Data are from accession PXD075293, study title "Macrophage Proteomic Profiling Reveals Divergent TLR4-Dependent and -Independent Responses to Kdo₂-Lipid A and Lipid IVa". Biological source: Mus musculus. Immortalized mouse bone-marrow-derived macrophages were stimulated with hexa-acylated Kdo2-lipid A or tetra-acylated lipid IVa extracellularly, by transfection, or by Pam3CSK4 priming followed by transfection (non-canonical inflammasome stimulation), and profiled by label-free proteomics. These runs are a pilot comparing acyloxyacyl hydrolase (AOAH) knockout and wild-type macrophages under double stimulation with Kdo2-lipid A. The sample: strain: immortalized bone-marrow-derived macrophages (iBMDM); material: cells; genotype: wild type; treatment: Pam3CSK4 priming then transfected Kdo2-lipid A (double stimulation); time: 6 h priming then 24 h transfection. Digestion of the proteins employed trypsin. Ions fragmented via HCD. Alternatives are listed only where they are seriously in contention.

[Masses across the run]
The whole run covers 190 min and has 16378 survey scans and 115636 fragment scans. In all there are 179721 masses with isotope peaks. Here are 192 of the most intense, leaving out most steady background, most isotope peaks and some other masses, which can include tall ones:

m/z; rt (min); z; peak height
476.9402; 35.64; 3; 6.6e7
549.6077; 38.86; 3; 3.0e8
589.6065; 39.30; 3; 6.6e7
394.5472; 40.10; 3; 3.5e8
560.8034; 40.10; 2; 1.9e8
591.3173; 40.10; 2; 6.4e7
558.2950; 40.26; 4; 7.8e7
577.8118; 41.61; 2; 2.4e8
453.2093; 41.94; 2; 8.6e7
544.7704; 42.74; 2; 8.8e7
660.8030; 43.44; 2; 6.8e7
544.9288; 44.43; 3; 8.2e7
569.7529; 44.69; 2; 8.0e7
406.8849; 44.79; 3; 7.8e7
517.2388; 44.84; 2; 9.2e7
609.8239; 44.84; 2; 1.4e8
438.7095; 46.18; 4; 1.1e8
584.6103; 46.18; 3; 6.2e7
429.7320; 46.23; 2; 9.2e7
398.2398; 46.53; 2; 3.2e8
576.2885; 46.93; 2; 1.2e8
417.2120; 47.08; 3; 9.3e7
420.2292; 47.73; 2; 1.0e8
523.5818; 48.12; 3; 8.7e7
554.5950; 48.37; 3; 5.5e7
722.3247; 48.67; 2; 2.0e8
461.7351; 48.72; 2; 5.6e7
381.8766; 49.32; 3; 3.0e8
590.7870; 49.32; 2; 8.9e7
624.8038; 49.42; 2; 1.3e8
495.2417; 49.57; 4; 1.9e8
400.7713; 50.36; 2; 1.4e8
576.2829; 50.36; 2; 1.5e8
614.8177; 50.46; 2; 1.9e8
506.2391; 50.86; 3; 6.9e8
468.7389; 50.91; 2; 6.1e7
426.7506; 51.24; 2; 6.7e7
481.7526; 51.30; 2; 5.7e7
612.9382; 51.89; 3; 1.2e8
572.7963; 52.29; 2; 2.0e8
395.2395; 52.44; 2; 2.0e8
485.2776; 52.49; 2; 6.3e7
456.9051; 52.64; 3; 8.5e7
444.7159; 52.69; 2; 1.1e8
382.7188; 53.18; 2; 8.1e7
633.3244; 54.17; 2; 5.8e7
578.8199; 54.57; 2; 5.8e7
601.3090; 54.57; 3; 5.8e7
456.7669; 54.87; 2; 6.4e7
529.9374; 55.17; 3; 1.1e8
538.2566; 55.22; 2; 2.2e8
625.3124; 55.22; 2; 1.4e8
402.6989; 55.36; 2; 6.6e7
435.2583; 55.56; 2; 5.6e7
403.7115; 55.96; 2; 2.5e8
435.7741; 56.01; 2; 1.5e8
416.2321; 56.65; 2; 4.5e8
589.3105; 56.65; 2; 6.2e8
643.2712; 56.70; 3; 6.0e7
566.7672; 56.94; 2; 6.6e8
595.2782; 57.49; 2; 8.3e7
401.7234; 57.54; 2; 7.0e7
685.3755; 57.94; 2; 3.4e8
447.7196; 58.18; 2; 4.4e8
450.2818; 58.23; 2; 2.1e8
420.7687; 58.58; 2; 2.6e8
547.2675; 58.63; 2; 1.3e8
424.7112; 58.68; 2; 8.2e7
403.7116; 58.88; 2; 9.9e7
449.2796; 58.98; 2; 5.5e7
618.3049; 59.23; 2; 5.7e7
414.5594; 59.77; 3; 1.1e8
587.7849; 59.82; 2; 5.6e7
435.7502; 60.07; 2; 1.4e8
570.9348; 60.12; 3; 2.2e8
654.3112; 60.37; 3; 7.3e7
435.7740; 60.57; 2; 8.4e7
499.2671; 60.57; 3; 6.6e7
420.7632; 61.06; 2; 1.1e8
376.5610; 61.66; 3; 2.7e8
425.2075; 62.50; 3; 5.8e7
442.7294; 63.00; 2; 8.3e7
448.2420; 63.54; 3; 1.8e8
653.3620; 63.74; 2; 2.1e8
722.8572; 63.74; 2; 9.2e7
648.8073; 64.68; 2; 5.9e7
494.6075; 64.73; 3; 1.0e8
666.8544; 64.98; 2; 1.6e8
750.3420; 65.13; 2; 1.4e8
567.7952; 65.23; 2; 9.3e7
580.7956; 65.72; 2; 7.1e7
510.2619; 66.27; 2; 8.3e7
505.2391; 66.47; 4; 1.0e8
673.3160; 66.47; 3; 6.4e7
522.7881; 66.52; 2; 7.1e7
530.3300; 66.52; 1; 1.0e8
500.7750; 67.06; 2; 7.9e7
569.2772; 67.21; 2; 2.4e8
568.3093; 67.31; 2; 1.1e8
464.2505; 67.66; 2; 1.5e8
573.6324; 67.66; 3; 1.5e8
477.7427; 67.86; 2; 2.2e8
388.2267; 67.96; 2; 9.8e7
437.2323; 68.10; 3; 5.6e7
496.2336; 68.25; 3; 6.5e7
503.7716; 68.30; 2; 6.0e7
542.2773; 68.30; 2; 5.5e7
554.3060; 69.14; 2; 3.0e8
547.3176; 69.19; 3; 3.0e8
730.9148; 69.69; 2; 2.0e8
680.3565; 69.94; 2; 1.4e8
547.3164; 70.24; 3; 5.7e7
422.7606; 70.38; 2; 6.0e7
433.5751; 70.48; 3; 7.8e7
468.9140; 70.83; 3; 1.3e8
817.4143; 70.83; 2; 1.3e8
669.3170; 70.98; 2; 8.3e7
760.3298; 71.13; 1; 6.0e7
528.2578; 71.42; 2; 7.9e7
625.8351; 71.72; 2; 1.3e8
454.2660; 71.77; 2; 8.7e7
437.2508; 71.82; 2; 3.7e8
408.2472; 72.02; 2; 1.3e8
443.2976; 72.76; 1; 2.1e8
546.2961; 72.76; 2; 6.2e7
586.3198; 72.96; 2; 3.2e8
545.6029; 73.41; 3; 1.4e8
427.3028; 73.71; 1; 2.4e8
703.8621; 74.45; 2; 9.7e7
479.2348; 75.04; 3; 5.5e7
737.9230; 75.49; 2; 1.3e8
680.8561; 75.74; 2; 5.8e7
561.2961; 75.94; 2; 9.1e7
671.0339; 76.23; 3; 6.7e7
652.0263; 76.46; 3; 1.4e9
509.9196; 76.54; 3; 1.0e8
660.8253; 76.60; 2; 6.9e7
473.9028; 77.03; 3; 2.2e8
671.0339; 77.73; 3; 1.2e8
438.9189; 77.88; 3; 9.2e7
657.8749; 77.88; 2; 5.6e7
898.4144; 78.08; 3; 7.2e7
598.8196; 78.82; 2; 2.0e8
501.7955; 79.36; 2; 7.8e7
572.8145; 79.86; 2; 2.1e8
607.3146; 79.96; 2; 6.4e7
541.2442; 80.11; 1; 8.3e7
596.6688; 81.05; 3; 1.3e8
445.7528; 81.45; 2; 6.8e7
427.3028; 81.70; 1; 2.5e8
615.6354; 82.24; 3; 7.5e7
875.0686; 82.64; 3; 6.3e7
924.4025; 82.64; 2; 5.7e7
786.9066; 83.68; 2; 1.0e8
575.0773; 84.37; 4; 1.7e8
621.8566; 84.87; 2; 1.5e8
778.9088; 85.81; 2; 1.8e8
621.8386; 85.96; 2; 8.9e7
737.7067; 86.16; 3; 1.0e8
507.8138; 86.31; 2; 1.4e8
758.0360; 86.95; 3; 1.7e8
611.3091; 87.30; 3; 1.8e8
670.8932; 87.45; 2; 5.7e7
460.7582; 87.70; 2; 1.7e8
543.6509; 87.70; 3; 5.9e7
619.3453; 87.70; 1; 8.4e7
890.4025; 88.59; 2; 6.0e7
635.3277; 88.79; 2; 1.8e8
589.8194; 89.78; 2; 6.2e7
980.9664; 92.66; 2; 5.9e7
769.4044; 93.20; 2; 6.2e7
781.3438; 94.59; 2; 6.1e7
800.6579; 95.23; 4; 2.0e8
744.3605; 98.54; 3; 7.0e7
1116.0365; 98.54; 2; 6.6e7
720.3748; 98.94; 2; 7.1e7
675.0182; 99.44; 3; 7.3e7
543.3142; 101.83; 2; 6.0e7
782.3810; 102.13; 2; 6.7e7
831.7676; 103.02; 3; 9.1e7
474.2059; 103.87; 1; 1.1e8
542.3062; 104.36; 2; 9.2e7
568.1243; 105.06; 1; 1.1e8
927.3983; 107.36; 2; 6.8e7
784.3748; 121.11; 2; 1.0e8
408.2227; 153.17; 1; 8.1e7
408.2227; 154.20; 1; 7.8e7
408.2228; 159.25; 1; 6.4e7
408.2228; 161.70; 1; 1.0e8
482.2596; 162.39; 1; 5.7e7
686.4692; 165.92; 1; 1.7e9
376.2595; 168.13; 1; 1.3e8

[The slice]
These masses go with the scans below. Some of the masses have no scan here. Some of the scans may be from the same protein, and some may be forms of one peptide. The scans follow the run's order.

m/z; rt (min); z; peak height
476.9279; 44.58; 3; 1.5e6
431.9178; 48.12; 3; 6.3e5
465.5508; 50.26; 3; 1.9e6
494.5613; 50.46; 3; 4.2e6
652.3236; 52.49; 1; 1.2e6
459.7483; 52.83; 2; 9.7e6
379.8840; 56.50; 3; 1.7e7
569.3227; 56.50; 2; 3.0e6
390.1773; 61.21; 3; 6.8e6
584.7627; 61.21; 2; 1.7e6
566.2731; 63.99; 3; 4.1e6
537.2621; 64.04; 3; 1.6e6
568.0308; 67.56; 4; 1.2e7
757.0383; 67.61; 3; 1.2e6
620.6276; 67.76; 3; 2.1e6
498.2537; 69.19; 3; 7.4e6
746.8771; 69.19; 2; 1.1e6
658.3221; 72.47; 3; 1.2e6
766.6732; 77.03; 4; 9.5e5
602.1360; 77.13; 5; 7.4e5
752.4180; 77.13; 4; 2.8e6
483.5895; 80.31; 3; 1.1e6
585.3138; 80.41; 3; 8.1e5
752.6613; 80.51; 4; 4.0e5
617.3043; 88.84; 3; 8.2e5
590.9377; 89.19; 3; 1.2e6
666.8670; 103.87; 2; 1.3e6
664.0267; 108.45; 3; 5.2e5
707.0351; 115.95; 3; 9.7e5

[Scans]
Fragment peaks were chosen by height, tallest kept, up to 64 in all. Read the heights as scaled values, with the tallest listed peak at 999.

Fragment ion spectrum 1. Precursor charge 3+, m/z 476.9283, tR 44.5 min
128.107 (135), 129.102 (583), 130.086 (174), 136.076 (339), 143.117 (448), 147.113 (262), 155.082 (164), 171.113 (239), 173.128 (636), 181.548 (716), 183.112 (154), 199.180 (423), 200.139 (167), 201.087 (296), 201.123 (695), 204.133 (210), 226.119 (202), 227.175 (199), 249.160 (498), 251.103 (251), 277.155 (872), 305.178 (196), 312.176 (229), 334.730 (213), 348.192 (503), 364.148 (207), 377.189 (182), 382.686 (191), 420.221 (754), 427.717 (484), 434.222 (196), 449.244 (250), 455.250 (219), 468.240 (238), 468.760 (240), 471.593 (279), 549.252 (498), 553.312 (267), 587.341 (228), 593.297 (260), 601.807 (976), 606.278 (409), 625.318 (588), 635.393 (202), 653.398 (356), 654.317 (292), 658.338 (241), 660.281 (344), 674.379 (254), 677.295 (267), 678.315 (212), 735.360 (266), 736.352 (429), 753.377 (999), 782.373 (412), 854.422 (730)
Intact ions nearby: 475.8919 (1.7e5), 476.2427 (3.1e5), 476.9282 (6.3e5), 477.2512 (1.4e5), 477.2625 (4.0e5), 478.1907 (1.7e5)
Top hit: LLK(+57.02)GPSVQDEASK
Conf.: 0.65
Other candidates: nothing close
Protein: Cis-aconitate decarboxylase (Acod1, P54987), if the peptide is right
Annotation:
129.102	y1-H2O
130.086	y1-NH3
147.113	y1
199.180	a2
227.175	b2
305.178	y3
434.222	y4
549.252	y5
593.297	y11-NH3^2
601.807	y11^2
635.393	b6-H2O
653.398	b6
658.338	y12^2
660.281	y6-NH3

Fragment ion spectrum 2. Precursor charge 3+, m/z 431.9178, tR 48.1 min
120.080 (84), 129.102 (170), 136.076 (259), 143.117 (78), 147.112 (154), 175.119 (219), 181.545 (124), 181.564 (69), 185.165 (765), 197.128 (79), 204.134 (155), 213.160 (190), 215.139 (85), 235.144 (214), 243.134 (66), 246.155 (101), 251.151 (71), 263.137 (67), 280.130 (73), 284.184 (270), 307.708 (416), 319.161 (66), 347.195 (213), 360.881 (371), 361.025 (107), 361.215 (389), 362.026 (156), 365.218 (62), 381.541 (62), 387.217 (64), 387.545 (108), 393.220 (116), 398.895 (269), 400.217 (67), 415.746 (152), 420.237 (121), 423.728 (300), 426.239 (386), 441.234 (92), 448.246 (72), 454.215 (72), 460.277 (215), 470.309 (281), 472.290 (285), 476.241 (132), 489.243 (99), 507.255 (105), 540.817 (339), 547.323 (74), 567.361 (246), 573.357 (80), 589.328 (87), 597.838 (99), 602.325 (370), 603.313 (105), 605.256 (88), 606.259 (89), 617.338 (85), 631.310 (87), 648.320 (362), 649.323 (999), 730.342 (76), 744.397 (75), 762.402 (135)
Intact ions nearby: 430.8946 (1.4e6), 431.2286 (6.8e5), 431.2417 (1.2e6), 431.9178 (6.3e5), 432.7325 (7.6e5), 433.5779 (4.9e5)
Top hit: VNHLTDGIIRR
Conf.: 0.99
Other candidates: nothing close
Protein: Cis-aconitate decarboxylase (Acod1, P54987)
Annotation:
175.119	y1
307.708	y5^2
360.881	y9^3
361.215	y9^3 isotope
365.218	y6^2
398.895	y10^3
415.746	y7^2
426.239	p-NH3^3
472.290	y8^2
540.817	y9^2
589.328	y10-NH3^2
597.838	y10^2

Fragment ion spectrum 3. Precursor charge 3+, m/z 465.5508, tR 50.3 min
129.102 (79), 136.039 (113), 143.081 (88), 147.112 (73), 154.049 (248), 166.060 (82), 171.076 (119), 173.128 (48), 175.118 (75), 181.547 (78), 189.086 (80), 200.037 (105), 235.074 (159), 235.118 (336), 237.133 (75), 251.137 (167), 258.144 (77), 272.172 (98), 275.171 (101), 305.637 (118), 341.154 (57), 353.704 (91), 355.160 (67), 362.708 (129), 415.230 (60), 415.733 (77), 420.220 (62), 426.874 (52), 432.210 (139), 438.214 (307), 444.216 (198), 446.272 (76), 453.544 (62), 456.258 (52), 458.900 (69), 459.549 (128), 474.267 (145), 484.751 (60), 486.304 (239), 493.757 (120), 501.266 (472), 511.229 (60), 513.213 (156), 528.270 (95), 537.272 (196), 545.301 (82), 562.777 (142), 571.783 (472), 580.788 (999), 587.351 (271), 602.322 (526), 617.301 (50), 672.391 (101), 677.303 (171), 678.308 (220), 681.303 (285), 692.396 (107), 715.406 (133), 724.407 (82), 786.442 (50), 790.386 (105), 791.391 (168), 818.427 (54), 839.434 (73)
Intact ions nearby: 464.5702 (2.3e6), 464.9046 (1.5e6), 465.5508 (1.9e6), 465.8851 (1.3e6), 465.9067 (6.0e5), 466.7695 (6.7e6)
Top hit: SM(+15.99)SSFDHTTLPR
Conf.: 0.99
Other candidates: nothing close
Protein: Cis-aconitate decarboxylase (Acod1, P54987)
Annotation:
171.076	b2-CH4SO
175.118	y1
235.074	b2
272.172	y2
353.704	y6-H2O^2
362.708	y6^2
420.220	y7^2
444.216	p-CH4SO^3
459.549	p-H2O^3
484.751	y8-H2O^2
486.304	y4
493.757	y8^2
528.270	y9-H2O^2
537.272	y9^2
571.783	y10-H2O^2
580.788	y10^2
587.351	y5
724.407	y6
839.434	y7

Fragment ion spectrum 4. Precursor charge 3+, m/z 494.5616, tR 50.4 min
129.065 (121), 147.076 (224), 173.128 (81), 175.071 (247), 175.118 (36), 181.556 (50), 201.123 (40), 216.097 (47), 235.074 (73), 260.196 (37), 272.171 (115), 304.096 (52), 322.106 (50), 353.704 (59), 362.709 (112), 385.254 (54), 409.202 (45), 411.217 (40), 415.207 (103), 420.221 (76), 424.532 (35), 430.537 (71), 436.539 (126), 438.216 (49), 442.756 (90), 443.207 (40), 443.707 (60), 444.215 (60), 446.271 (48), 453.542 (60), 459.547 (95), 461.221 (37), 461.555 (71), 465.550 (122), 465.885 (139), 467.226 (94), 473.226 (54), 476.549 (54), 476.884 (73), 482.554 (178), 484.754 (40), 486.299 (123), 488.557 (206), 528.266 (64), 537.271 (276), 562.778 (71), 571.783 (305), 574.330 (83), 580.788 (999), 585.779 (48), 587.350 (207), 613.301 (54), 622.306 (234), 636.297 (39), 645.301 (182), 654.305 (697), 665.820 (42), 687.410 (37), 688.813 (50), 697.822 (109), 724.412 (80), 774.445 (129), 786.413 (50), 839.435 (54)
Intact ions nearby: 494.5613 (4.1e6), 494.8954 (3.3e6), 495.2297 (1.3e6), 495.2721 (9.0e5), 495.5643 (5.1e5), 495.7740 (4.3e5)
Relative to scan 3, the neutral mass is about 87.03 Da heavier. Shared peaks include that scan's y4, y5, y6, y6^2, y7, y7^2, y9^2 and y10^2. Shifted by that mass: that scan's b2 to 322.106 (b3 here).
Top hit: SSM(+15.99)SSFDHTTLPR
Conf.: 0.99
Other candidates: nothing close
Protein: Cis-aconitate decarboxylase (Acod1, P54987)
Annotation:
147.076	a2
175.071	b2
175.118	y1
235.074	internal SM(+15.99)
272.171	y2
304.096	b3-H2O
322.106	b3
353.704	y6-H2O^2
362.709	y6^2
385.254	y3
411.217	y7-H2O^2
420.221	y7^2
436.539	y11^3
465.550	y12^3
465.885	y12^3 isotope
473.226	p-CH4SO^3
484.754	y8-H2O^2
486.299	y4
488.557	p-H2O^3
528.266	y9-H2O^2
537.271	y9^2
571.783	y10-H2O^2
580.788	y10^2
587.350	y5
622.306	y11-CH4SO^2
645.301	y11-H2O^2
654.305	y11^2
665.820	y12-CH4SO^2
688.813	y12-H2O^2
697.822	y12^2
724.412	y6
839.435	y7

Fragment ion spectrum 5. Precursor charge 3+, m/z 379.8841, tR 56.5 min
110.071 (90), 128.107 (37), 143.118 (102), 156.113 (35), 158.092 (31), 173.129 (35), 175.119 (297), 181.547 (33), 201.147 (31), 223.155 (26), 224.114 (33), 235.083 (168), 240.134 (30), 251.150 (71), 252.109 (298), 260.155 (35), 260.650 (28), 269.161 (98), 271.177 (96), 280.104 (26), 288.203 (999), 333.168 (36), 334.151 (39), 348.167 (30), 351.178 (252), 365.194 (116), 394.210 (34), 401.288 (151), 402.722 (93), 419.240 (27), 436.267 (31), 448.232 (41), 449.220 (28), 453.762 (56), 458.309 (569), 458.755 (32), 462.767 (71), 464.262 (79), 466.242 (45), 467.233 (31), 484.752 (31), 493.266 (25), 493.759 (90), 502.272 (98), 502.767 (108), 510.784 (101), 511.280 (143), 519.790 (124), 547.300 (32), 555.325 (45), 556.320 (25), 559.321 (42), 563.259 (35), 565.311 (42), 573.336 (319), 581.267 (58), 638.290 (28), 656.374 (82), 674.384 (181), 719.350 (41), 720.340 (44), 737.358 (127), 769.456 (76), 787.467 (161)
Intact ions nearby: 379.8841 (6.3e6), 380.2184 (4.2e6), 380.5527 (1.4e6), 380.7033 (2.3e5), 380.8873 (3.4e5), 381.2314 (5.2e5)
Relative to scan 2, the neutral mass is about 156.10 Da lighter. Shared peaks include scan 2's y1. Shifted by that mass, divided by the ion's charge: scan 2's y9^2 to 462.767 (y8^2 here), y10^2 to 519.790 (y9^2 here).
Top hit: VNHLTDGIIR
Conf.: 0.99
Other candidates: nothing close
Protein: Cis-aconitate decarboxylase (Acod1, P54987)
Annotation:
110.071	imm H
158.092	y1-NH3
175.119	y1
201.147	y3^2
223.155	internal HL-CO
224.114	internal NH-CO
251.150	internal HL
252.109	internal NH
271.177	y2-NH3
288.203	y2
333.168	b3-H2O
334.151	b3-NH3
351.178	b3
365.194	internal NHL
401.288	y3
436.267	a4
453.762	y8-H2O^2
458.309	y4
462.767	y8^2
464.262	b4
466.242	internal NHLT
510.784	y9-H2O^2
511.280	y9-NH3^2
519.790	y9^2
547.300	b5-H2O
555.325	y5-H2O
565.311	b5
573.336	y5
656.374	y6-H2O
674.384	y6
719.350	b7-H2O
737.358	b7
769.456	y7-H2O
787.467	y7

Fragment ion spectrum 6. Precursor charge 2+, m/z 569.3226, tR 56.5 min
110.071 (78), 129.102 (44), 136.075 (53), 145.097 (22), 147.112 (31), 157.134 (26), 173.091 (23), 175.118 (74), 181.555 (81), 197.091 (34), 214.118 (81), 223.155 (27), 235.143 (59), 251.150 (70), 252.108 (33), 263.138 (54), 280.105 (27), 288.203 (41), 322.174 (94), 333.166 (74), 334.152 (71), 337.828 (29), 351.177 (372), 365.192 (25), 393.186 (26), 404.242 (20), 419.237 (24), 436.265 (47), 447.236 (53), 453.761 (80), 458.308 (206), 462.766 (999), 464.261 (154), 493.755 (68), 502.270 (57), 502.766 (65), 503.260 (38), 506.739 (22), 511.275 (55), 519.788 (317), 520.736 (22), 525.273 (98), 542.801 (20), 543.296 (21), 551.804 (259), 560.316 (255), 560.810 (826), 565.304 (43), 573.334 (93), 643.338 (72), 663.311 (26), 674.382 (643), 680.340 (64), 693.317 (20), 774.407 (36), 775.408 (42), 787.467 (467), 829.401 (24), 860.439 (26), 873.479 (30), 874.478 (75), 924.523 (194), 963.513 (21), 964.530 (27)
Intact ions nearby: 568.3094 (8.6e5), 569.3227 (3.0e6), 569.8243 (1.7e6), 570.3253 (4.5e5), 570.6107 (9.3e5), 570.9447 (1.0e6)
The same neutral mass as scan 5, in a different charge state and at about the same time. Recurring here: that scan's y1, y2, y4, y5, y6, y7, y8^2 and y9^2.
Top hit: VNHLTDGIIR
Conf.: 0.99
Other candidates: nothing close
Protein: Cis-aconitate decarboxylase (Acod1, P54987)
Annotation:
110.071	imm H
175.118	y1
197.091	b2-NH3
214.118	b2
223.155	internal HL-CO
251.150	internal HL
252.108	internal NH
288.203	y2
333.166	b3-H2O
334.152	b3-NH3
351.177	b3
365.192	internal NHL
436.265	a4
447.236	b4-NH3
453.761	y8-H2O^2
458.308	y4
462.766	y8^2
464.261	b4
511.275	y9-NH3^2
519.788	y9^2
560.316	p-H2O^2
560.810	p-NH3^2
565.304	b5
573.334	y5
663.311	b6-NH3
674.382	y6
680.340	b6
787.467	y7
924.523	y8

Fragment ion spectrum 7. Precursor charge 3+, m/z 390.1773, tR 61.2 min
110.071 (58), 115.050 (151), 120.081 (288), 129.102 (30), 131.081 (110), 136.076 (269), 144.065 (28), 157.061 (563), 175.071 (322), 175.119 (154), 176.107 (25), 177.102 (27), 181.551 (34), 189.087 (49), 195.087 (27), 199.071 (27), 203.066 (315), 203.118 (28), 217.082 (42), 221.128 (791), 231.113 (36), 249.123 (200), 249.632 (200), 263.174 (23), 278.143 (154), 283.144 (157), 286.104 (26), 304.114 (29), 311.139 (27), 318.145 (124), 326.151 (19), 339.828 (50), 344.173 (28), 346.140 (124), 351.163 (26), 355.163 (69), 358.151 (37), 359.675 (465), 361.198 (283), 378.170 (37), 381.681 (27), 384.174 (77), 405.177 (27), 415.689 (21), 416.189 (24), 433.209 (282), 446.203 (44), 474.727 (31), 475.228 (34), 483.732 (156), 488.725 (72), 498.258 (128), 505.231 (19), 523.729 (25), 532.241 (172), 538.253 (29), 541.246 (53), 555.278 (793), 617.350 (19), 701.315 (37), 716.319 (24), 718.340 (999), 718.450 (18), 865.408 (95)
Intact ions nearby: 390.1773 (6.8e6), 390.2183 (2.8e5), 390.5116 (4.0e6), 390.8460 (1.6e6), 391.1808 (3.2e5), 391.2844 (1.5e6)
Top hit: SDTFYGHWR
Conf.: 0.99
Other candidates: nothing close
Protein: Cis-aconitate decarboxylase (Acod1, P54987)
Annotation:
110.071	imm H
120.081	imm F
136.076	imm Y
175.071	a2
175.119	y1
189.087	internal DT-CO
195.087	internal GH
199.071	internal DT-H2O
203.066	b2
217.082	internal DT
221.128	internal TF-CO
231.113	internal TF-H2O
249.123	internal TF
249.632	y3^2
278.143	y4^2
283.144	internal FY-CO
286.104	b3-H2O
304.114	b3
311.139	internal FY
344.173	y2-NH3
351.163	y5-NH3^2
358.151	internal YGH
359.675	y5^2
361.198	y2
384.174	p-H2O^3
433.209	y6^2
474.727	y7-H2O^2
475.228	y7-H2O^2 isotope
483.732	y7^2
498.258	y3
532.241	y8-H2O^2
538.253	y4-NH3
541.246	y8^2
555.278	y4
701.315	y5-NH3
718.340	y5
865.408	y6

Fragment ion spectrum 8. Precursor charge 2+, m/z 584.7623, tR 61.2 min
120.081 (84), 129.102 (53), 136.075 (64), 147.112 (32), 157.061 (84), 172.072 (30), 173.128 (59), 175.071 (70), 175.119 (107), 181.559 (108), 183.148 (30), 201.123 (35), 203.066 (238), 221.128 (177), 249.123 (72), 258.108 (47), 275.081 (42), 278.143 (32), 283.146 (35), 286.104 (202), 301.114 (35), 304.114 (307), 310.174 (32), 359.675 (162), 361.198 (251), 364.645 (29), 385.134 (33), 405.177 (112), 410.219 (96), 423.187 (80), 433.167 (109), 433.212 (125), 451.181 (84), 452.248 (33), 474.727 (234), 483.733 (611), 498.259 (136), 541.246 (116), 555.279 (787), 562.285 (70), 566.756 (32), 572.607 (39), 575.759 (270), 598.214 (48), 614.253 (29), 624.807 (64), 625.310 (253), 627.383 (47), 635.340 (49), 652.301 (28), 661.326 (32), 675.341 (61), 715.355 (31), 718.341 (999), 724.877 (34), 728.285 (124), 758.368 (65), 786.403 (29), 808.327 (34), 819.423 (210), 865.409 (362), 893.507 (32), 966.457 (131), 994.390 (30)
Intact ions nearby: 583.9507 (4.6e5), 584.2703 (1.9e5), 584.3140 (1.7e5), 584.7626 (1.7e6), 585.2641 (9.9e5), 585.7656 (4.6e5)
Same neutral mass as scan 7, in a different charge state and at about the same time. Shared peaks include scan 7's y4, y4^2, y5, y5^2, y6, y6^2, y7^2 and y8^2.
Top hit: SDTFYGHWR
Conf.: 0.99
Other candidates: nothing close
Protein: Cis-aconitate decarboxylase (Acod1, P54987)
Annotation:
120.081	imm F
136.075	imm Y
175.071	a2
175.119	y1
203.066	b2
221.128	internal TF-CO
249.123	internal TF
278.143	y4^2
286.104	b3-H2O
304.114	b3
359.675	y5^2
361.198	y2
423.187	a4
433.167	b4-H2O
433.212	y6^2
451.181	b4
474.727	y7-H2O^2
483.733	y7^2
498.259	y3
541.246	y8^2
555.279	y4
575.759	p-H2O^2
718.341	y5
808.327	b7
865.409	y6
966.457	y7

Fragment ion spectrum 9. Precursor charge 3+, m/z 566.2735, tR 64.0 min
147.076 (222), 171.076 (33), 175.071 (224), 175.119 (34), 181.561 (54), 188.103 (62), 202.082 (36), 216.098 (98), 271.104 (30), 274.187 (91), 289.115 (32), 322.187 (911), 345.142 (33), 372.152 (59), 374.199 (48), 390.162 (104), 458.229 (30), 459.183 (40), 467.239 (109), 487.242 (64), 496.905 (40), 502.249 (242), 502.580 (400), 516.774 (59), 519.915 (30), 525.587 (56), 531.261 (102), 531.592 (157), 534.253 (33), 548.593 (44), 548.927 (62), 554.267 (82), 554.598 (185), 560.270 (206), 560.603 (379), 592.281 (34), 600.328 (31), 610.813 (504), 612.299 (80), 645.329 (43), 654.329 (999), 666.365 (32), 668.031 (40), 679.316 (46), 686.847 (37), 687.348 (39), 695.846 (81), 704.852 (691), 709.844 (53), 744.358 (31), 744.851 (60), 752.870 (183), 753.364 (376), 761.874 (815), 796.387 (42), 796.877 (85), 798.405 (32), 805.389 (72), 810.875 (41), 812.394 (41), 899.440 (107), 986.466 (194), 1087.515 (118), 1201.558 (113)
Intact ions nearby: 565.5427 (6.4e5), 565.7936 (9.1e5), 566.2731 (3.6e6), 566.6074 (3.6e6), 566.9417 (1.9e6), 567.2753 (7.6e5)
Top hit: SSNTSSTVWGRPDFR
Conf.: 0.99
Other candidates: nothing close
Protein: Cis-aconitate decarboxylase (Acod1, P54987)
Annotation:
147.076	a2
175.071	b2
175.119	y1
188.103	internal NT-CO
202.082	internal SN
216.098	internal NT
271.104	b3-H2O
289.115	b3
322.187	y2
372.152	b4-H2O
374.199	y6^2
390.162	b4
458.229	y7-H2O^2
459.183	b5-H2O
467.239	y7^2
516.774	y8^2
560.270	p-H2O^3
560.603	p-NH3^3
610.813	y10^2
645.329	y11-H2O^2
654.329	y11^2
679.316	b13-H2O^2
695.846	y12-H2O^2
704.852	y12^2
752.870	y13-H2O^2
753.364	y13-NH3^2
761.874	y13^2
796.387	y14-H2O^2
796.877	y14-NH3^2
805.389	y14^2

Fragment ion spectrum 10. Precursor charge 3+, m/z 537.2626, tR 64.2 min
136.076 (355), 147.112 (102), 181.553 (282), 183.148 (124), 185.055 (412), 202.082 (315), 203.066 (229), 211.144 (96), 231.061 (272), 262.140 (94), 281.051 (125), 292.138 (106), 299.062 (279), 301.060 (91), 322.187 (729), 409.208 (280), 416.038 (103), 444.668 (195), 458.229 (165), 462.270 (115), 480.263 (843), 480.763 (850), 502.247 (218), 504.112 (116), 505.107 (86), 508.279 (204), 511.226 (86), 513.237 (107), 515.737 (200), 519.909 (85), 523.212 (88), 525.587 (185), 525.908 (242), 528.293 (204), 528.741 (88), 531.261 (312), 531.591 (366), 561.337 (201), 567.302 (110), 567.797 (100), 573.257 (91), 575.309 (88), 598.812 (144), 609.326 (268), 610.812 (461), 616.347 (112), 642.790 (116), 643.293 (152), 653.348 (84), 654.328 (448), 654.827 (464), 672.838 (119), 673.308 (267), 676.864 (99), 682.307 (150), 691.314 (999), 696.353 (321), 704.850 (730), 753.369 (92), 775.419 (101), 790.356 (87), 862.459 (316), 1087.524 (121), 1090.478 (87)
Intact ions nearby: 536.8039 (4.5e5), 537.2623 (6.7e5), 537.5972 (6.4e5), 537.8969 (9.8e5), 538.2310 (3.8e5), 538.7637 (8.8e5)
Relative to scan 9, the neutral mass is about 87.03 Da lighter. Recurring here: scan 9's y2, y10^2, y11^2 and y12^2. Moved by the same mass: scan 9's b3 to 202.082 (b2 here).
Top hit: SNTSSTVWGRPDFR
Conf.: 0.90
Other candidates: nothing close
Protein: Cis-aconitate decarboxylase (Acod1, P54987)
Annotation:
185.055	b2-NH3
202.082	b2
322.187	y2
458.229	y7-H2O^2
531.261	p-H2O^3
531.591	p-NH3^3
610.812	y10^2
654.328	y11^2
654.827	y11^2 isotope
704.850	y12^2

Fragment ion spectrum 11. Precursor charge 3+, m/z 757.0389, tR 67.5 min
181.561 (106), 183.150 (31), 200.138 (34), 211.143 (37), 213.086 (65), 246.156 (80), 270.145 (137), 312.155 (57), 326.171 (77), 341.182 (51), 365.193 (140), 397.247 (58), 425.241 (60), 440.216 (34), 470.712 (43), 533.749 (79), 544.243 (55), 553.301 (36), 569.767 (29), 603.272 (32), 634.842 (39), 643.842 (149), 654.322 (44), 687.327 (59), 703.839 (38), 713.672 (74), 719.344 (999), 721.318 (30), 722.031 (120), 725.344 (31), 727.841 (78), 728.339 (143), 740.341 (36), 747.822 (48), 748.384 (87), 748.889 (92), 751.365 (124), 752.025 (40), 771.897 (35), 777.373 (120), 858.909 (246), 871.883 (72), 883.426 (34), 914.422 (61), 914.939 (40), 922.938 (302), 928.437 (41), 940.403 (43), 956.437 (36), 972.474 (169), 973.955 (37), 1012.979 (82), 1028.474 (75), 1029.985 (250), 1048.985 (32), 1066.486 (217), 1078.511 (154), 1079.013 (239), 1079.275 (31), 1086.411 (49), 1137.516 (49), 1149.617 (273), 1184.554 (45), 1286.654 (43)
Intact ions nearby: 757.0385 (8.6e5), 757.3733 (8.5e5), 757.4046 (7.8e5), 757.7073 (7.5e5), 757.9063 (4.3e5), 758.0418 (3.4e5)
Top hit: IPDVQYVNRPFPDSEHEAR
Conf.: 0.99
Other candidates: nothing close
Protein: Cis-aconitate decarboxylase (Acod1, P54987)
Annotation:
183.150	a2
211.143	b2
246.156	y2
312.155	internal PDV
326.171	b3
397.247	a4
425.241	b4
440.216	internal PDVQ
470.712	y8^2
544.243	y9^2
553.301	b5
719.344	y18^3
727.841	y12^2
728.339	y6
751.365	p-NH3^3
777.373	y13^2
858.909	y14^2
914.422	y15-NH3^2
922.938	y15^2
940.403	y8
972.474	y16^2
1029.985	y17^2
1078.511	y18^2
1079.013	y18^2 isotope

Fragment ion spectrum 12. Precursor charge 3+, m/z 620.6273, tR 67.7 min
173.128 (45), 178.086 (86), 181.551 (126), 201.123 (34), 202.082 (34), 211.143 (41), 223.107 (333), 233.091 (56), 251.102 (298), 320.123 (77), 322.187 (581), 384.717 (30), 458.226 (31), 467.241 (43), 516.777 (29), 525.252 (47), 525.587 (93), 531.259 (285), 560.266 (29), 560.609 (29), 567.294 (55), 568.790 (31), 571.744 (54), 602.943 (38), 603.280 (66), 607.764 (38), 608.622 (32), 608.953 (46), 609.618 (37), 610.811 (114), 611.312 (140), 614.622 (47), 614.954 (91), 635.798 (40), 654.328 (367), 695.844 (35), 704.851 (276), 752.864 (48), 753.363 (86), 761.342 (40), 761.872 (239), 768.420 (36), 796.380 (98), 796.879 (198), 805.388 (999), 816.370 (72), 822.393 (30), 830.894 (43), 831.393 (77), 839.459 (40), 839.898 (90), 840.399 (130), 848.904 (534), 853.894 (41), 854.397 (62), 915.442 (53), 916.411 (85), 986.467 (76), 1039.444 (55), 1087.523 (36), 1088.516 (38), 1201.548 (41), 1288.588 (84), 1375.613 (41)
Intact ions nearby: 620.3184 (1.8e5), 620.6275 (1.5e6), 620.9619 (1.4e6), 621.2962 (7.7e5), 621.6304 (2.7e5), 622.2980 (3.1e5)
Compared with scan 9, this peptide measures about 163.06 Da heavier. Recurring here: scan 9's y2, y7^2, y8^2, y10^2, y11^2, y12^2, y13^2 and y14^2.
Top hit: YSSNTSSTVWGRPDFR
Conf.: 0.99
Other candidates: nothing close
Protein: Cis-aconitate decarboxylase (Acod1, P54987)
Annotation:
173.128	internal TV-CO
201.123	internal TV
202.082	internal SN
223.107	a2
233.091	b2-H2O
251.102	b2
320.123	b3-H2O
322.187	y2
467.241	y7^2
516.777	y8^2
567.294	y9^2
610.811	y10^2
611.312	y10^2 isotope
614.622	p-H2O^3
614.954	p-NH3^3
654.328	y11^2
695.844	y12-H2O^2
704.851	y12^2
752.864	y13-H2O^2
753.363	y13-NH3^2
761.872	y13^2
796.380	y14-H2O^2
796.879	y14-NH3^2
805.388	y14^2
839.898	y15-H2O^2
840.399	y15-NH3^2
848.904	y15^2

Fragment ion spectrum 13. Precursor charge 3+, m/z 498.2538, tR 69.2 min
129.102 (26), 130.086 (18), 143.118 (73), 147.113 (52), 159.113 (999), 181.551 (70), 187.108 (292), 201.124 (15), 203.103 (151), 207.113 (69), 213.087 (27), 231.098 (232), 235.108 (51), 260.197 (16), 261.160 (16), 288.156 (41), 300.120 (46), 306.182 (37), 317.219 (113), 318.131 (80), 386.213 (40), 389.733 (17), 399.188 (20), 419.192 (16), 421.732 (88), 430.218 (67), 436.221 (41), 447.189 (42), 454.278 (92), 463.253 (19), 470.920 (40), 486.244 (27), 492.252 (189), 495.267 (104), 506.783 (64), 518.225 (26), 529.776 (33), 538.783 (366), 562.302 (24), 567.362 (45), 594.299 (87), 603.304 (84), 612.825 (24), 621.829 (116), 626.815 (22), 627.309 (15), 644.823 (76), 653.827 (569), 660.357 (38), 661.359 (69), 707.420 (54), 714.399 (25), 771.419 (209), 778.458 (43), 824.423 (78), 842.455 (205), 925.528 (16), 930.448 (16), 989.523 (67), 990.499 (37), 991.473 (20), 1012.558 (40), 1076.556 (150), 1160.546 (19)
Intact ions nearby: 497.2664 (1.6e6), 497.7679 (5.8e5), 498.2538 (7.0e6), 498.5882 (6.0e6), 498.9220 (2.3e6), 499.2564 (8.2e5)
Top hit: SVTESFAGM(+15.99)IHGLK
Conf.: 0.99
Other candidates: nothing close
Protein: Cis-aconitate decarboxylase (Acod1, P54987)
Annotation:
129.102	y1-H2O
130.086	y1-NH3
147.113	y1
159.113	y3^2
187.108	b2
201.124	internal VT
203.103	internal TE-CO
207.113	internal SF-CO
213.087	internal TE-H2O
231.098	internal TE
235.108	internal SF
260.197	y2
288.156	b3
300.120	internal TES-H2O
317.219	y3
318.131	internal TES
386.213	y7^2
389.733	y8-CH4SO^2
399.188	b4-H2O
421.732	y8^2
436.221	y12^3
454.278	y4
492.252	p-H2O^3
495.267	y9^2
506.783	y10-CH4SO^2
529.776	y10-H2O^2
538.783	y10^2
567.362	y5
594.299	y11-H2O^2
603.304	y11^2
621.829	y12-CH4SO^2
644.823	y12-H2O^2
653.827	y12^2
707.420	y7-CH4SO
714.399	y6
771.419	y7
778.458	y8-CH4SO
842.455	y8
925.528	y9-CH4SO
989.523	y9
1012.558	y10-CH4SO
1076.556	y10

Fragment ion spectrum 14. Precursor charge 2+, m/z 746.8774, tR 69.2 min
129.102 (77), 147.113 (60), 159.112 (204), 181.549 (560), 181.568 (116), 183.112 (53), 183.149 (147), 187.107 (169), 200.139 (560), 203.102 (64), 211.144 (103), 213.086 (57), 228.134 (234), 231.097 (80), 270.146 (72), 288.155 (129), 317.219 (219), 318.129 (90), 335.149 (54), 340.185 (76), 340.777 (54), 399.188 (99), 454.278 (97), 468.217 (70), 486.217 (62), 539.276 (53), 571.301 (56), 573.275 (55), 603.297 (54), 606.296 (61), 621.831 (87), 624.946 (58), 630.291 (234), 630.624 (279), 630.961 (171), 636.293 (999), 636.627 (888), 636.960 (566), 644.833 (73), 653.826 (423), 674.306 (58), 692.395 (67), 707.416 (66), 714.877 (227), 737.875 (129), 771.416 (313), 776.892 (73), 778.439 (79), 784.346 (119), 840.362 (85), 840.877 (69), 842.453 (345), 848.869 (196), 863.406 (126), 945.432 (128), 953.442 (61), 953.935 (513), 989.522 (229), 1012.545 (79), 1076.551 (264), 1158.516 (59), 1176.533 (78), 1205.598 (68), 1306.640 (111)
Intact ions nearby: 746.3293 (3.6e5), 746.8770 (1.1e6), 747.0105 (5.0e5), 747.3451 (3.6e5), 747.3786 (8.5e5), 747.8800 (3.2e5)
Same neutral mass as scan 13, in a different charge state and at about the same time. The peaks in common include that scan's y3, y4, y7, y8, y9, y10, y11^2 and y12^2.
Top hit: SVTESFAGM(+15.99)IHGLK
Conf.: 0.99
Other candidates: nothing close
Protein: Cis-aconitate decarboxylase (Acod1, P54987)
Annotation:
129.102	y1-H2O
147.113	y1
159.112	a2
187.107	b2
270.146	b3-H2O
288.155	b3
317.219	y3
318.129	internal TES
399.188	b4-H2O
454.278	y4
486.217	b5-H2O
571.301	y11-CH4SO^2
603.297	y11^2
621.831	y12-CH4SO^2
653.826	y12^2
707.416	y7-CH4SO
714.877	p-CH4SO^2
737.875	p-H2O^2
771.416	y7
842.453	y8
989.522	y9
1076.551	y10
1158.516	b11-H2O
1176.533	b11
1205.598	y11
1306.640	y12

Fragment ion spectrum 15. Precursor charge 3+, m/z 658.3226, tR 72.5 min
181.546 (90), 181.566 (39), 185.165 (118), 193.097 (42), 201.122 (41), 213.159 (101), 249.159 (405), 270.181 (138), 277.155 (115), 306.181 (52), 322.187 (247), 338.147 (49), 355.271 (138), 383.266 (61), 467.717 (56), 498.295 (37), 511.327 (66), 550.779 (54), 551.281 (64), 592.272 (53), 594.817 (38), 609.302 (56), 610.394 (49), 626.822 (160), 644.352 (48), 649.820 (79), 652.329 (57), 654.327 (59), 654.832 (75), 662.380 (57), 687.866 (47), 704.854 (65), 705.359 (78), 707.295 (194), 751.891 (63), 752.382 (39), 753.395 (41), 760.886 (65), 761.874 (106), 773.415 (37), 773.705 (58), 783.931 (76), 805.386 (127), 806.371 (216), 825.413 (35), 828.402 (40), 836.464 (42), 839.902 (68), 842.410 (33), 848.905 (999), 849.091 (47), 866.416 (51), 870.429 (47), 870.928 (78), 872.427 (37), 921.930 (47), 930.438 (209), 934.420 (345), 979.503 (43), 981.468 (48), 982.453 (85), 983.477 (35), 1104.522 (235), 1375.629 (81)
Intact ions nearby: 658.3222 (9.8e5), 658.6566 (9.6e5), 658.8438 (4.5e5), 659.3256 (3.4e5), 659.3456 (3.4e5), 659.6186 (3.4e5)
Compared with scan 12, this peptide measures about 113.09 Da heavier. Shared peaks include scan 12's y2, y11^2, y12^2, y13^2, y14^2 and y15^2.
Top hit: IYSSNTSSTVWGRPDFR
Conf.: 0.90
Other candidates: nothing close
Protein: Cis-aconitate decarboxylase (Acod1, P54987)
Annotation:
249.159	a2
277.155	b2
322.187	y2
654.327	y11^2
654.832	y11^2 isotope
704.854	y12^2
705.359	y12^2 isotope
761.874	y13^2
805.386	y14^2
839.902	y15-H2O^2
848.905	y15^2
921.930	y16-NH3^2
930.438	y16^2
Probable co-eluting peptide: VLGIQVDTDGSGR (2+, m/z 658.84): b2 213.159, b3 270.181, b4 383.266, b5 511.327, y6 592.272, b6 610.394, y7 707.295, y9 934.420, y11 1104.522

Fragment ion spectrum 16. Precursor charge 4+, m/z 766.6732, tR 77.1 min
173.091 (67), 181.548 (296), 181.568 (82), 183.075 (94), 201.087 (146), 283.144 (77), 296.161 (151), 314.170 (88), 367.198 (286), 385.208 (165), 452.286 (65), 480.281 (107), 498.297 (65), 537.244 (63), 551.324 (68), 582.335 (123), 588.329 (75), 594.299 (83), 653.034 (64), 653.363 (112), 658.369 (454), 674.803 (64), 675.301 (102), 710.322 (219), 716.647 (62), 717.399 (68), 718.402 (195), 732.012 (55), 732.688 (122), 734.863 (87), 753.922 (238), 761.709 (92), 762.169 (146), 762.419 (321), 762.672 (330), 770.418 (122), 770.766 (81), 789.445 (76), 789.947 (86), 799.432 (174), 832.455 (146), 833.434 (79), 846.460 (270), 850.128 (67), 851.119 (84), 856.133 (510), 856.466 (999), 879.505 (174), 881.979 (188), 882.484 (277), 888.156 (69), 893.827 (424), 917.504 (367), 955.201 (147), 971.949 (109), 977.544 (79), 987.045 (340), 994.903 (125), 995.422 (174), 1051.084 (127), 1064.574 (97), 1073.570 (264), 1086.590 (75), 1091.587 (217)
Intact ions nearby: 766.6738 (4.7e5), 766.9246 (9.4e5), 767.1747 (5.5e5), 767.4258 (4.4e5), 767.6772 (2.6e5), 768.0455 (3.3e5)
Top hit: EALAIAVSHAGAPIANAATQTKPLH(+57.02)IGNAAK
Conf.: 0.50
Other candidates: EALAIAVSHAGAPIANAATQTKPLHIGNAAK(+57.02) (0.15)
Protein: Cis-aconitate decarboxylase (Acod1, P54987), if the peptide is right
Annotation (top candidate):
173.091	a2
183.075	b2-H2O
201.087	b2
296.161	b3-H2O
314.170	b3
367.198	b4-H2O
385.208	b4
480.281	b5-H2O
498.297	b5
551.324	b6-H2O
588.329	y17^3
658.369	y19^3
718.402	y13^2
753.922	y14^2
762.169	p-H2O^4
762.419	p-NH3^4
762.672	p-NH3^4 isotope
770.418	y23^3
789.445	y15^2
789.947	y15^2 isotope
799.432	y24^3
832.455	y25^3
846.460	y16^2
856.133	y26^3
856.466	b19-H2O^2
881.979	y17^2
882.484	y17^2 isotope
893.827	y27^3
917.504	y28^3
955.201	y29^3
977.544	y9
987.045	y19^2
1051.084	y21^2
1073.570	b12-H2O
1086.590	y22^2
1091.587	b12

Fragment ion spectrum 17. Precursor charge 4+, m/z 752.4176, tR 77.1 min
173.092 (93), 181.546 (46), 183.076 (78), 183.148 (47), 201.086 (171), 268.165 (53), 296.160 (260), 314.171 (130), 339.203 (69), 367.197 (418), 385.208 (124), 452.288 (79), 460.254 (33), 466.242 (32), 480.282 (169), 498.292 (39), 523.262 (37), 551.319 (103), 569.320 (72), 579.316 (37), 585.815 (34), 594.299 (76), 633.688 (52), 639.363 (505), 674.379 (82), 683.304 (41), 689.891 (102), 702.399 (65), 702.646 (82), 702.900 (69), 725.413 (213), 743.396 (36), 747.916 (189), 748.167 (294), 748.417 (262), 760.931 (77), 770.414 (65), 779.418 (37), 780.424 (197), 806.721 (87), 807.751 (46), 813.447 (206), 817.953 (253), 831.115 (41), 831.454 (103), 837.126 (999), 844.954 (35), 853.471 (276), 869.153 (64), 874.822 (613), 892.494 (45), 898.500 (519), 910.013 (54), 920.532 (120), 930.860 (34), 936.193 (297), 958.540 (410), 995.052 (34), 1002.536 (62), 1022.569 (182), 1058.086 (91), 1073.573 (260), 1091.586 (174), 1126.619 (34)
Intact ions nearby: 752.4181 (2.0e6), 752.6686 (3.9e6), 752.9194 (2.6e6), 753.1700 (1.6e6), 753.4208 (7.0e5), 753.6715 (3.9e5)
Top hit: EALAIAVSHAGAPIANAATQTKPLHIGNAAK
Conf.: 0.99
Other candidates: nothing close
Protein: Cis-aconitate decarboxylase (Acod1, P54987)
Annotation:
173.092	a2
183.076	b2-H2O
201.086	b2
296.160	b3-H2O
314.171	b3
339.203	internal GAPI
367.197	b4-H2O
385.208	b4
460.254	y5
480.282	b5-H2O
498.292	b5
551.319	b6-H2O
585.815	b13-H2O^2
689.891	y13^2
702.399	y29^4
702.646	y29^4 isotope
702.900	y29^4 2nd isotope
725.413	y14^2
747.916	p-H2O^4
748.167	p-NH3^4
748.417	p-NH3^4 isotope
760.931	y15^2
770.414	b17-H2O^2
779.418	b17^2
780.424	y24^3
813.447	y25^3
817.953	y16^2
837.126	y26^3
844.954	y17-NH3^2
853.471	y17^2
874.822	y27^3
892.494	b9
898.500	y28^3
910.013	y18^2
920.532	y9
936.193	y29^3
958.540	y19^2
1002.536	b11-H2O
1022.569	y21^2
1058.086	y22^2
1073.573	b12-H2O
1091.586	b12
1126.619	y23^2

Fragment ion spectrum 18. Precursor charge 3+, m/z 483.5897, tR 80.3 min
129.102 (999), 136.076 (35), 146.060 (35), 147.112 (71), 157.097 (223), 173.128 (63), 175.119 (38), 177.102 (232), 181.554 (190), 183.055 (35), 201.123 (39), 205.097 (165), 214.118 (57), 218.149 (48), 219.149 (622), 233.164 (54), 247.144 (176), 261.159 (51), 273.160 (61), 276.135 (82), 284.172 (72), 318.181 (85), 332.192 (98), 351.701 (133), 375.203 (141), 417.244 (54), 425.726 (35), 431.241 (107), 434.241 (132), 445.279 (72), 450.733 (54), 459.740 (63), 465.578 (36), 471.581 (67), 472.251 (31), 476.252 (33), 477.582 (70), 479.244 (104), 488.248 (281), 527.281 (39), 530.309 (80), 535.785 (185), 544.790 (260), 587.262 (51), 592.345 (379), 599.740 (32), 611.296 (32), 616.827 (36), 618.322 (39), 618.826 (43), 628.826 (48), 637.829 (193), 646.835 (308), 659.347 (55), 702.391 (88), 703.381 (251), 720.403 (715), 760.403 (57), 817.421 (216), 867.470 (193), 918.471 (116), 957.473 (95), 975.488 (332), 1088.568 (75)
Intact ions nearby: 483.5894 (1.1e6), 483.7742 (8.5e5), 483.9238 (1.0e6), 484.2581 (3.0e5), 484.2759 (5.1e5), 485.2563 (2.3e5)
Top hit: GVGFLGTGTEVFHK
Conf.: 0.99
Other candidates: nothing close
Protein: Cis-aconitate decarboxylase (Acod1, P54987)
Annotation:
129.102	a2
147.112	y1
157.097	b2
177.102	internal GF-CO
205.097	internal GF
214.118	b3
219.149	internal VF-CO
233.164	internal FL-CO
247.144	internal VF
261.159	internal FL
284.172	y2
318.181	internal GFL
375.203	internal GFLG
431.241	y3
450.733	y8-H2O^2
459.740	y8^2
477.582	p-H2O^3
479.244	y9-H2O^2
488.248	y9^2
530.309	y4
535.785	y10-H2O^2
544.790	y10^2
618.322	y11^2
618.826	y11^2 isotope
637.829	y12-H2O^2
646.835	y12^2
659.347	y5
760.403	y6
817.421	y7
918.471	y8
957.473	y9-H2O
975.488	y9
1088.568	y10

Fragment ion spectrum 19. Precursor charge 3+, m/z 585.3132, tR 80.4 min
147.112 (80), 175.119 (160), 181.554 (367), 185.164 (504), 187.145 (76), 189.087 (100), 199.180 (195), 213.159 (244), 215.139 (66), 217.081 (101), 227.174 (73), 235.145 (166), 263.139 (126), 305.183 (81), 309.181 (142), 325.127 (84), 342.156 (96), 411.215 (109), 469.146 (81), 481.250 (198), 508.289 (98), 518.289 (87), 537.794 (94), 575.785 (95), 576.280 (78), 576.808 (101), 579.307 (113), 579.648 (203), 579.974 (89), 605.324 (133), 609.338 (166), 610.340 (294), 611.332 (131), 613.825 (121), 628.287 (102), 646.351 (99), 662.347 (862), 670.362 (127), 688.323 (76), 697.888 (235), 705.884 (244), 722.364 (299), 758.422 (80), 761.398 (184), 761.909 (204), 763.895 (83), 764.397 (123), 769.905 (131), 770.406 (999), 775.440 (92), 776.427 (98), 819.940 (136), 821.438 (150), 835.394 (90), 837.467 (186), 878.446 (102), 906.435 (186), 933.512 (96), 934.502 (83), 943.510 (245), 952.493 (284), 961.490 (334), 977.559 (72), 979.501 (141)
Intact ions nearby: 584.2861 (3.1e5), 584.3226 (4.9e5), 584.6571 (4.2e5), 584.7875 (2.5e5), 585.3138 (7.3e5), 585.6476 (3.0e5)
Top hit: FH(+57.02)PPSVVGTLGSAAAASK
Conf.: 0.45
Other candidates: (+57.02)-FHPPSVVGTLGSAAAASK (0.30)
Protein: Cis-aconitate decarboxylase (Acod1, P54987), if the peptide is right
Annotation (top candidate):
147.112	y1
305.183	y3
342.156	b2
411.215	b7^2
481.250	b9-H2O^2
518.289	y6
537.794	b10-H2O^2
579.307	p-H2O^3
579.648	p-NH3^3
605.324	y7
662.347	y8
697.888	y16-H2O^2
722.364	b6
775.440	y9
821.438	b7
878.446	b8
933.512	y11
961.490	b9-H2O
979.501	b9

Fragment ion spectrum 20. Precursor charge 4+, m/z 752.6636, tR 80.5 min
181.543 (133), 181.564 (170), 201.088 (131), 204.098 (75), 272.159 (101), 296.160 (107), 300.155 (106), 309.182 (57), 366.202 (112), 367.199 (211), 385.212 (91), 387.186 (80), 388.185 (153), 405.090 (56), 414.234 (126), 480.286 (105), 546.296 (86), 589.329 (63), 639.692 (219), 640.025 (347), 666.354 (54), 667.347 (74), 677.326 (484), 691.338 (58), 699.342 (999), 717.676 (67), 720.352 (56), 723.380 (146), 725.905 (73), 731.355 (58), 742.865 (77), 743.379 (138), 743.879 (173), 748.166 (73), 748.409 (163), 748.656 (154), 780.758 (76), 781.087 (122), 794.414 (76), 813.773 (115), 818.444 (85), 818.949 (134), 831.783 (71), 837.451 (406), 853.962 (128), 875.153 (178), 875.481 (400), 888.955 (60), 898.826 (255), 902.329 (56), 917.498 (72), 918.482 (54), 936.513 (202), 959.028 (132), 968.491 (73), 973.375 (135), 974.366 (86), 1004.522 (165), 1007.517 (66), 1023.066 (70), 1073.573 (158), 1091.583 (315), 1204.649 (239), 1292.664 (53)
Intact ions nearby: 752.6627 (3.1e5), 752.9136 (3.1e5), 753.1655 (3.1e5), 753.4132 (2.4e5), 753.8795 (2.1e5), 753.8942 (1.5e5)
Against scan 17, this peptide measures about 0.98 Da heavier. Shared peaks include scan 17's b2, b4 and b12. Moved by the same mass, divided by the ion's charge: scan 17's y14^2 to 725.905, y16^2 to 818.444, y17^2 to 853.962, y19^2 to 959.028, y21^2 to 1023.066.
Top hit: EALAIAVSHAGAPIANAATQTKPLHIGN(+0.98)AAK
Conf.: 0.70
Other candidates: EALAIAVSHAGAPIANAATQ(+0.98)TKPLHIGNAAK (0.05); EALAIAVSHAGAPIAN(+0.98)AATQTKPLHIGNAAK (0.05)
Protein: Cis-aconitate decarboxylase (Acod1, P54987)
Annotation (top candidate):
201.088	b2
272.159	y3-NH3
296.160	b3-H2O
367.199	b4-H2O
385.212	b4
387.186	y4-NH3
480.286	b5-H2O
546.296	b12^2
639.692	y19^3
640.025	y19^3 isotope
725.905	y14^2
748.166	p-H2O^4
748.409	p-NH3^4
748.656	p-NH3^4 isotope
780.758	y24^3
781.087	y24^3 isotope
813.773	y25^3
818.444	y16^2
818.949	y16^2 isotope
837.451	y26^3
853.962	y17^2
875.153	y27^3
875.481	y27^3 isotope
898.826	y28^3
936.513	y29^3
959.028	y19^2
1023.066	y21^2
1073.573	b12-H2O
1091.583	b12

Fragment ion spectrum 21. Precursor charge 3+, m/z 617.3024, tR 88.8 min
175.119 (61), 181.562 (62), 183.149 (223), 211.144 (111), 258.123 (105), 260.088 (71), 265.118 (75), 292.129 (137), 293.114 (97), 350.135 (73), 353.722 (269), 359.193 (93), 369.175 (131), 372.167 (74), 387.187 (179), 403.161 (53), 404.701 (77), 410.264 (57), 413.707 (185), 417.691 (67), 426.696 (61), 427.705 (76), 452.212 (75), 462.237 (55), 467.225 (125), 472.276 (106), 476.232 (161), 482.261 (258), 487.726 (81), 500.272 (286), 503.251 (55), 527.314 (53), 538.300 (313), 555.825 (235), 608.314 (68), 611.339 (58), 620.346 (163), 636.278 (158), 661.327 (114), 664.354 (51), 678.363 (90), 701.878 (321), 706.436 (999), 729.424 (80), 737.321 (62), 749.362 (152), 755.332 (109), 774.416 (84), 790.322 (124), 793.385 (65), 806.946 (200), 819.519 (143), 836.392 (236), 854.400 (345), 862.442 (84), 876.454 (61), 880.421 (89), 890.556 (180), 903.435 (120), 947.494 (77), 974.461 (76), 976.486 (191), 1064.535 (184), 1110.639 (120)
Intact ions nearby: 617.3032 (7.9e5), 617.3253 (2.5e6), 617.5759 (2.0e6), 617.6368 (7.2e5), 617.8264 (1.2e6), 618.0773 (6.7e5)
Top hit: HGM(+15.99)EATFLAM(+15.99)LGLQGNK
Conf.: 0.90
Other candidates: nothing close
Protein: Cis-aconitate decarboxylase (Acod1, P54987)
Annotation:
452.212	b8^2
487.726	b9^2
729.424	y7
790.322	b7
876.454	y8
947.494	y9

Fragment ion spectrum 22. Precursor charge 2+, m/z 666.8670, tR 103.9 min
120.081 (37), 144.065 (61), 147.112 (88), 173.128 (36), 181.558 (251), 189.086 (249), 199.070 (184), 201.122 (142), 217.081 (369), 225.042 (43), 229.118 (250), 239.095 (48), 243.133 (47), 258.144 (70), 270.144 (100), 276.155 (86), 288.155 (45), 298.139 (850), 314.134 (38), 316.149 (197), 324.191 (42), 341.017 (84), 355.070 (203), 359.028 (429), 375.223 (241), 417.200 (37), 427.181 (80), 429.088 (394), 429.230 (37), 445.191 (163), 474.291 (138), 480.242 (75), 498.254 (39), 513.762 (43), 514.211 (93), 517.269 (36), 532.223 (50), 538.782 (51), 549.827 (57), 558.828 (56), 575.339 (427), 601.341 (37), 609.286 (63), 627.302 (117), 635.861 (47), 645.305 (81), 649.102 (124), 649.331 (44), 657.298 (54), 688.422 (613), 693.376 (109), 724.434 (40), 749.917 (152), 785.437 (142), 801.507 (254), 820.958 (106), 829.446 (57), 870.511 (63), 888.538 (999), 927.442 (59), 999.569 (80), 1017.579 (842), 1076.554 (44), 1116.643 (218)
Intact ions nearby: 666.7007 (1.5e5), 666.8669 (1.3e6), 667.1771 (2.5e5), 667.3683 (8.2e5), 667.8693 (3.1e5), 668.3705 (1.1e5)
Top hit: DTVESLITVVEK
Conf.: 0.99
Other candidates: nothing close
Protein: Cis-aconitate decarboxylase (Acod1, P54987)
Annotation:
147.112	y1
173.128	internal TV-CO
189.086	a2
199.070	b2-H2O
201.122	internal TV
217.081	b2
229.118	internal VE
258.144	y2-H2O
276.155	y2
288.155	a3
298.139	b3-H2O
316.149	b3
375.223	y3
417.200	a4
427.181	b4-H2O
429.230	internal VESL
445.191	b4
474.291	y4
514.211	b5-H2O
532.223	b5
549.827	y10-H2O^2
558.828	y10^2
575.339	y5
627.302	b6-H2O
645.305	b6
688.422	y6
801.507	y7
888.538	y8
999.569	y9-H2O
1017.579	y9
1116.643	y10

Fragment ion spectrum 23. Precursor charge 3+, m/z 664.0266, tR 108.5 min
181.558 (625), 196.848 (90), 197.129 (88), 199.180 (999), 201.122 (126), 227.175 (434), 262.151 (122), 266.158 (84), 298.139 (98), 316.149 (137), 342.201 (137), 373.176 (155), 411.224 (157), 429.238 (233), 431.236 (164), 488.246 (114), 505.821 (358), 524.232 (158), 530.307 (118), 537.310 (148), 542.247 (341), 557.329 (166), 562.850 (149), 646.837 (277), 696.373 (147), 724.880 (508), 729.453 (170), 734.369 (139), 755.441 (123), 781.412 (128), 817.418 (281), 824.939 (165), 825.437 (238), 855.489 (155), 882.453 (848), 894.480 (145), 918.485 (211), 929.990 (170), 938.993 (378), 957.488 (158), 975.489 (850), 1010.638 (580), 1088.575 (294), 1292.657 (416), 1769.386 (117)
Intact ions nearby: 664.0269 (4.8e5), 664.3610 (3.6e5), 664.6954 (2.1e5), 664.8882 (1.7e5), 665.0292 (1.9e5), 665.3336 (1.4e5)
Relative to scan 18, the neutral mass is about 541.31 Da heavier. Shared peaks include scan 18's y3, y4, y7, y9, y9^2, y10 and y12^2. Moved by the same mass: scan 18's b3 to 755.441 (b8 here).
Top hit: ILDSLGVGFLGTGTEVFHK
Conf.: 0.99
Other candidates: nothing close
Protein: Cis-aconitate decarboxylase (Acod1, P54987)
Annotation:
199.180	a2
201.122	internal SL
227.175	b2
298.139	internal LDS-H2O
316.149	internal LDS
342.201	b3
411.224	b4-H2O
429.238	b4
431.236	y3
488.246	y9^2
530.307	y4
646.837	y12^2
696.373	y13^2
724.880	y14^2
755.441	b8
781.412	y15^2
817.418	y7
824.939	y16^2
825.437	y16^2 isotope
882.453	y17^2
929.990	y18-H2O^2
938.993	y18^2
957.488	y9-H2O
975.489	y9
1088.575	y10
1292.657	y12

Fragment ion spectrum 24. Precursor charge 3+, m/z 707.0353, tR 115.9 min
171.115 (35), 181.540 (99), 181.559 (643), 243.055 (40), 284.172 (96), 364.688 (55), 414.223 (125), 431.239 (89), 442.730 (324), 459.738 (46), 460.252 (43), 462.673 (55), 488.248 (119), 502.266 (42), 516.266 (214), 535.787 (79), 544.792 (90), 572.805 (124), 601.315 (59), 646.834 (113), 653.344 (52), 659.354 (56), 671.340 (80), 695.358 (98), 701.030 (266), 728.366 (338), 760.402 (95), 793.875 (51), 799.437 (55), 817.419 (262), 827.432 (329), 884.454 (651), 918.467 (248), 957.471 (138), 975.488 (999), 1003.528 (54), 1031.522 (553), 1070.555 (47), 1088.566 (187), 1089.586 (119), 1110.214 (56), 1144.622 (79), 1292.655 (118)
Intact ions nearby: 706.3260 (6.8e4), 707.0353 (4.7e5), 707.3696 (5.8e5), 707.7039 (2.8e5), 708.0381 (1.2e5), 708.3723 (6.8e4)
Top hit: M(+15.99)ILD(-18.01)SLGVGFLGTGTEVFHK
Conf.: 0.45
Other candidates: M(+15.99)ILDS(-18.01)LGVGFLGTGTEVFHK (0.40)
Protein: Cis-aconitate decarboxylase (Acod1, P54987)
Annotation (top candidate):
284.172	y2
431.239	y3
459.738	y8^2
488.248	y9^2
535.787	y10-H2O^2
544.792	y10^2
646.834	y12^2
659.354	y5
671.340	b6
701.030	p-H2O^3
728.366	b7
760.402	y6
799.437	a8
817.419	y7
827.432	b8
884.454	b9
918.467	y8
957.471	y9-H2O
975.488	y9
1003.528	a10
1031.522	b10
1070.555	y10-H2O
1088.566	y10
1292.655	y12

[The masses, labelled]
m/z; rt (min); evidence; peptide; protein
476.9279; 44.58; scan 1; LLK(+57.02)GPSVQDEASK (uncertain); Acod1, if the peptide is right
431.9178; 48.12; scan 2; VNHLTDGIIRR; Acod1
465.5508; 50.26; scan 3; SM(+15.99)SSFDHTTLPR; Acod1
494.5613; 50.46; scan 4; SSM(+15.99)SSFDHTTLPR; Acod1
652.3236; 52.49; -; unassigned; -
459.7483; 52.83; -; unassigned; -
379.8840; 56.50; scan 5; VNHLTDGIIR; Acod1
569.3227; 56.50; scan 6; VNHLTDGIIR; Acod1
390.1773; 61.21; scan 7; SDTFYGHWR; Acod1
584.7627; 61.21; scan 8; SDTFYGHWR; Acod1
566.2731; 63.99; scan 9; SSNTSSTVWGRPDFR; Acod1
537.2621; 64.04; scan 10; SNTSSTVWGRPDFR; Acod1
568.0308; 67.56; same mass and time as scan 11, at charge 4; IPDVQYVNRPFPDSEHEAR; Acod1
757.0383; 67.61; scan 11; IPDVQYVNRPFPDSEHEAR; Acod1
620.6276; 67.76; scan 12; YSSNTSSTVWGRPDFR; Acod1
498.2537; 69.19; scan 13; SVTESFAGM(+15.99)IHGLK; Acod1
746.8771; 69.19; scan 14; SVTESFAGM(+15.99)IHGLK; Acod1
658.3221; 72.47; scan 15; IYSSNTSSTVWGRPDFR; Acod1
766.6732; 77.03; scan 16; EALAIAVSHAGAPIANAATQTKPLH(+57.02)IGNAAK (only a guess); Acod1, if the peptide is right
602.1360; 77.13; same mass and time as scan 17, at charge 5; EALAIAVSHAGAPIANAATQTKPLHIGNAAK; Acod1
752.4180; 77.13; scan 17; EALAIAVSHAGAPIANAATQTKPLHIGNAAK; Acod1
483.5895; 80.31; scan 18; GVGFLGTGTEVFHK; Acod1
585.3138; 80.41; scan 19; FH(+57.02)PPSVVGTLGSAAAASK (only a guess); Acod1, if the peptide is right
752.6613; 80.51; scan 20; EALAIAVSHAGAPIANAATQTKPLHIGN(+0.98)AAK (site uncertain); Acod1
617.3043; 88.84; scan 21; HGM(+15.99)EATFLAM(+15.99)LGLQGNK; Acod1
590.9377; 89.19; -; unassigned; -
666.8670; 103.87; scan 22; DTVESLITVVEK; Acod1
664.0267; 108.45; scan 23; ILDSLGVGFLGTGTEVFHK; Acod1
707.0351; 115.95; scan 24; M(+15.99)ILD(-18.01)SLGVGFLGTGTEVFHK (site uncertain); Acod1

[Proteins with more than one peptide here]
- Scans 2, 3, 4, 5, 6, 7, 8, 9, 10, 11, 12, 13, 14, 15, 17, 18, 20, 21, 22, 23 and 24: 17 peptides of Cis-aconitate decarboxylase (Acod1, P54987). These scans cover residues 5-29, 33-52, 59-75, 186-233, 314-332, 403-411, 434-445 and 472-484 of its 488 residues. Scans 1, 16 and 19 may belong here too.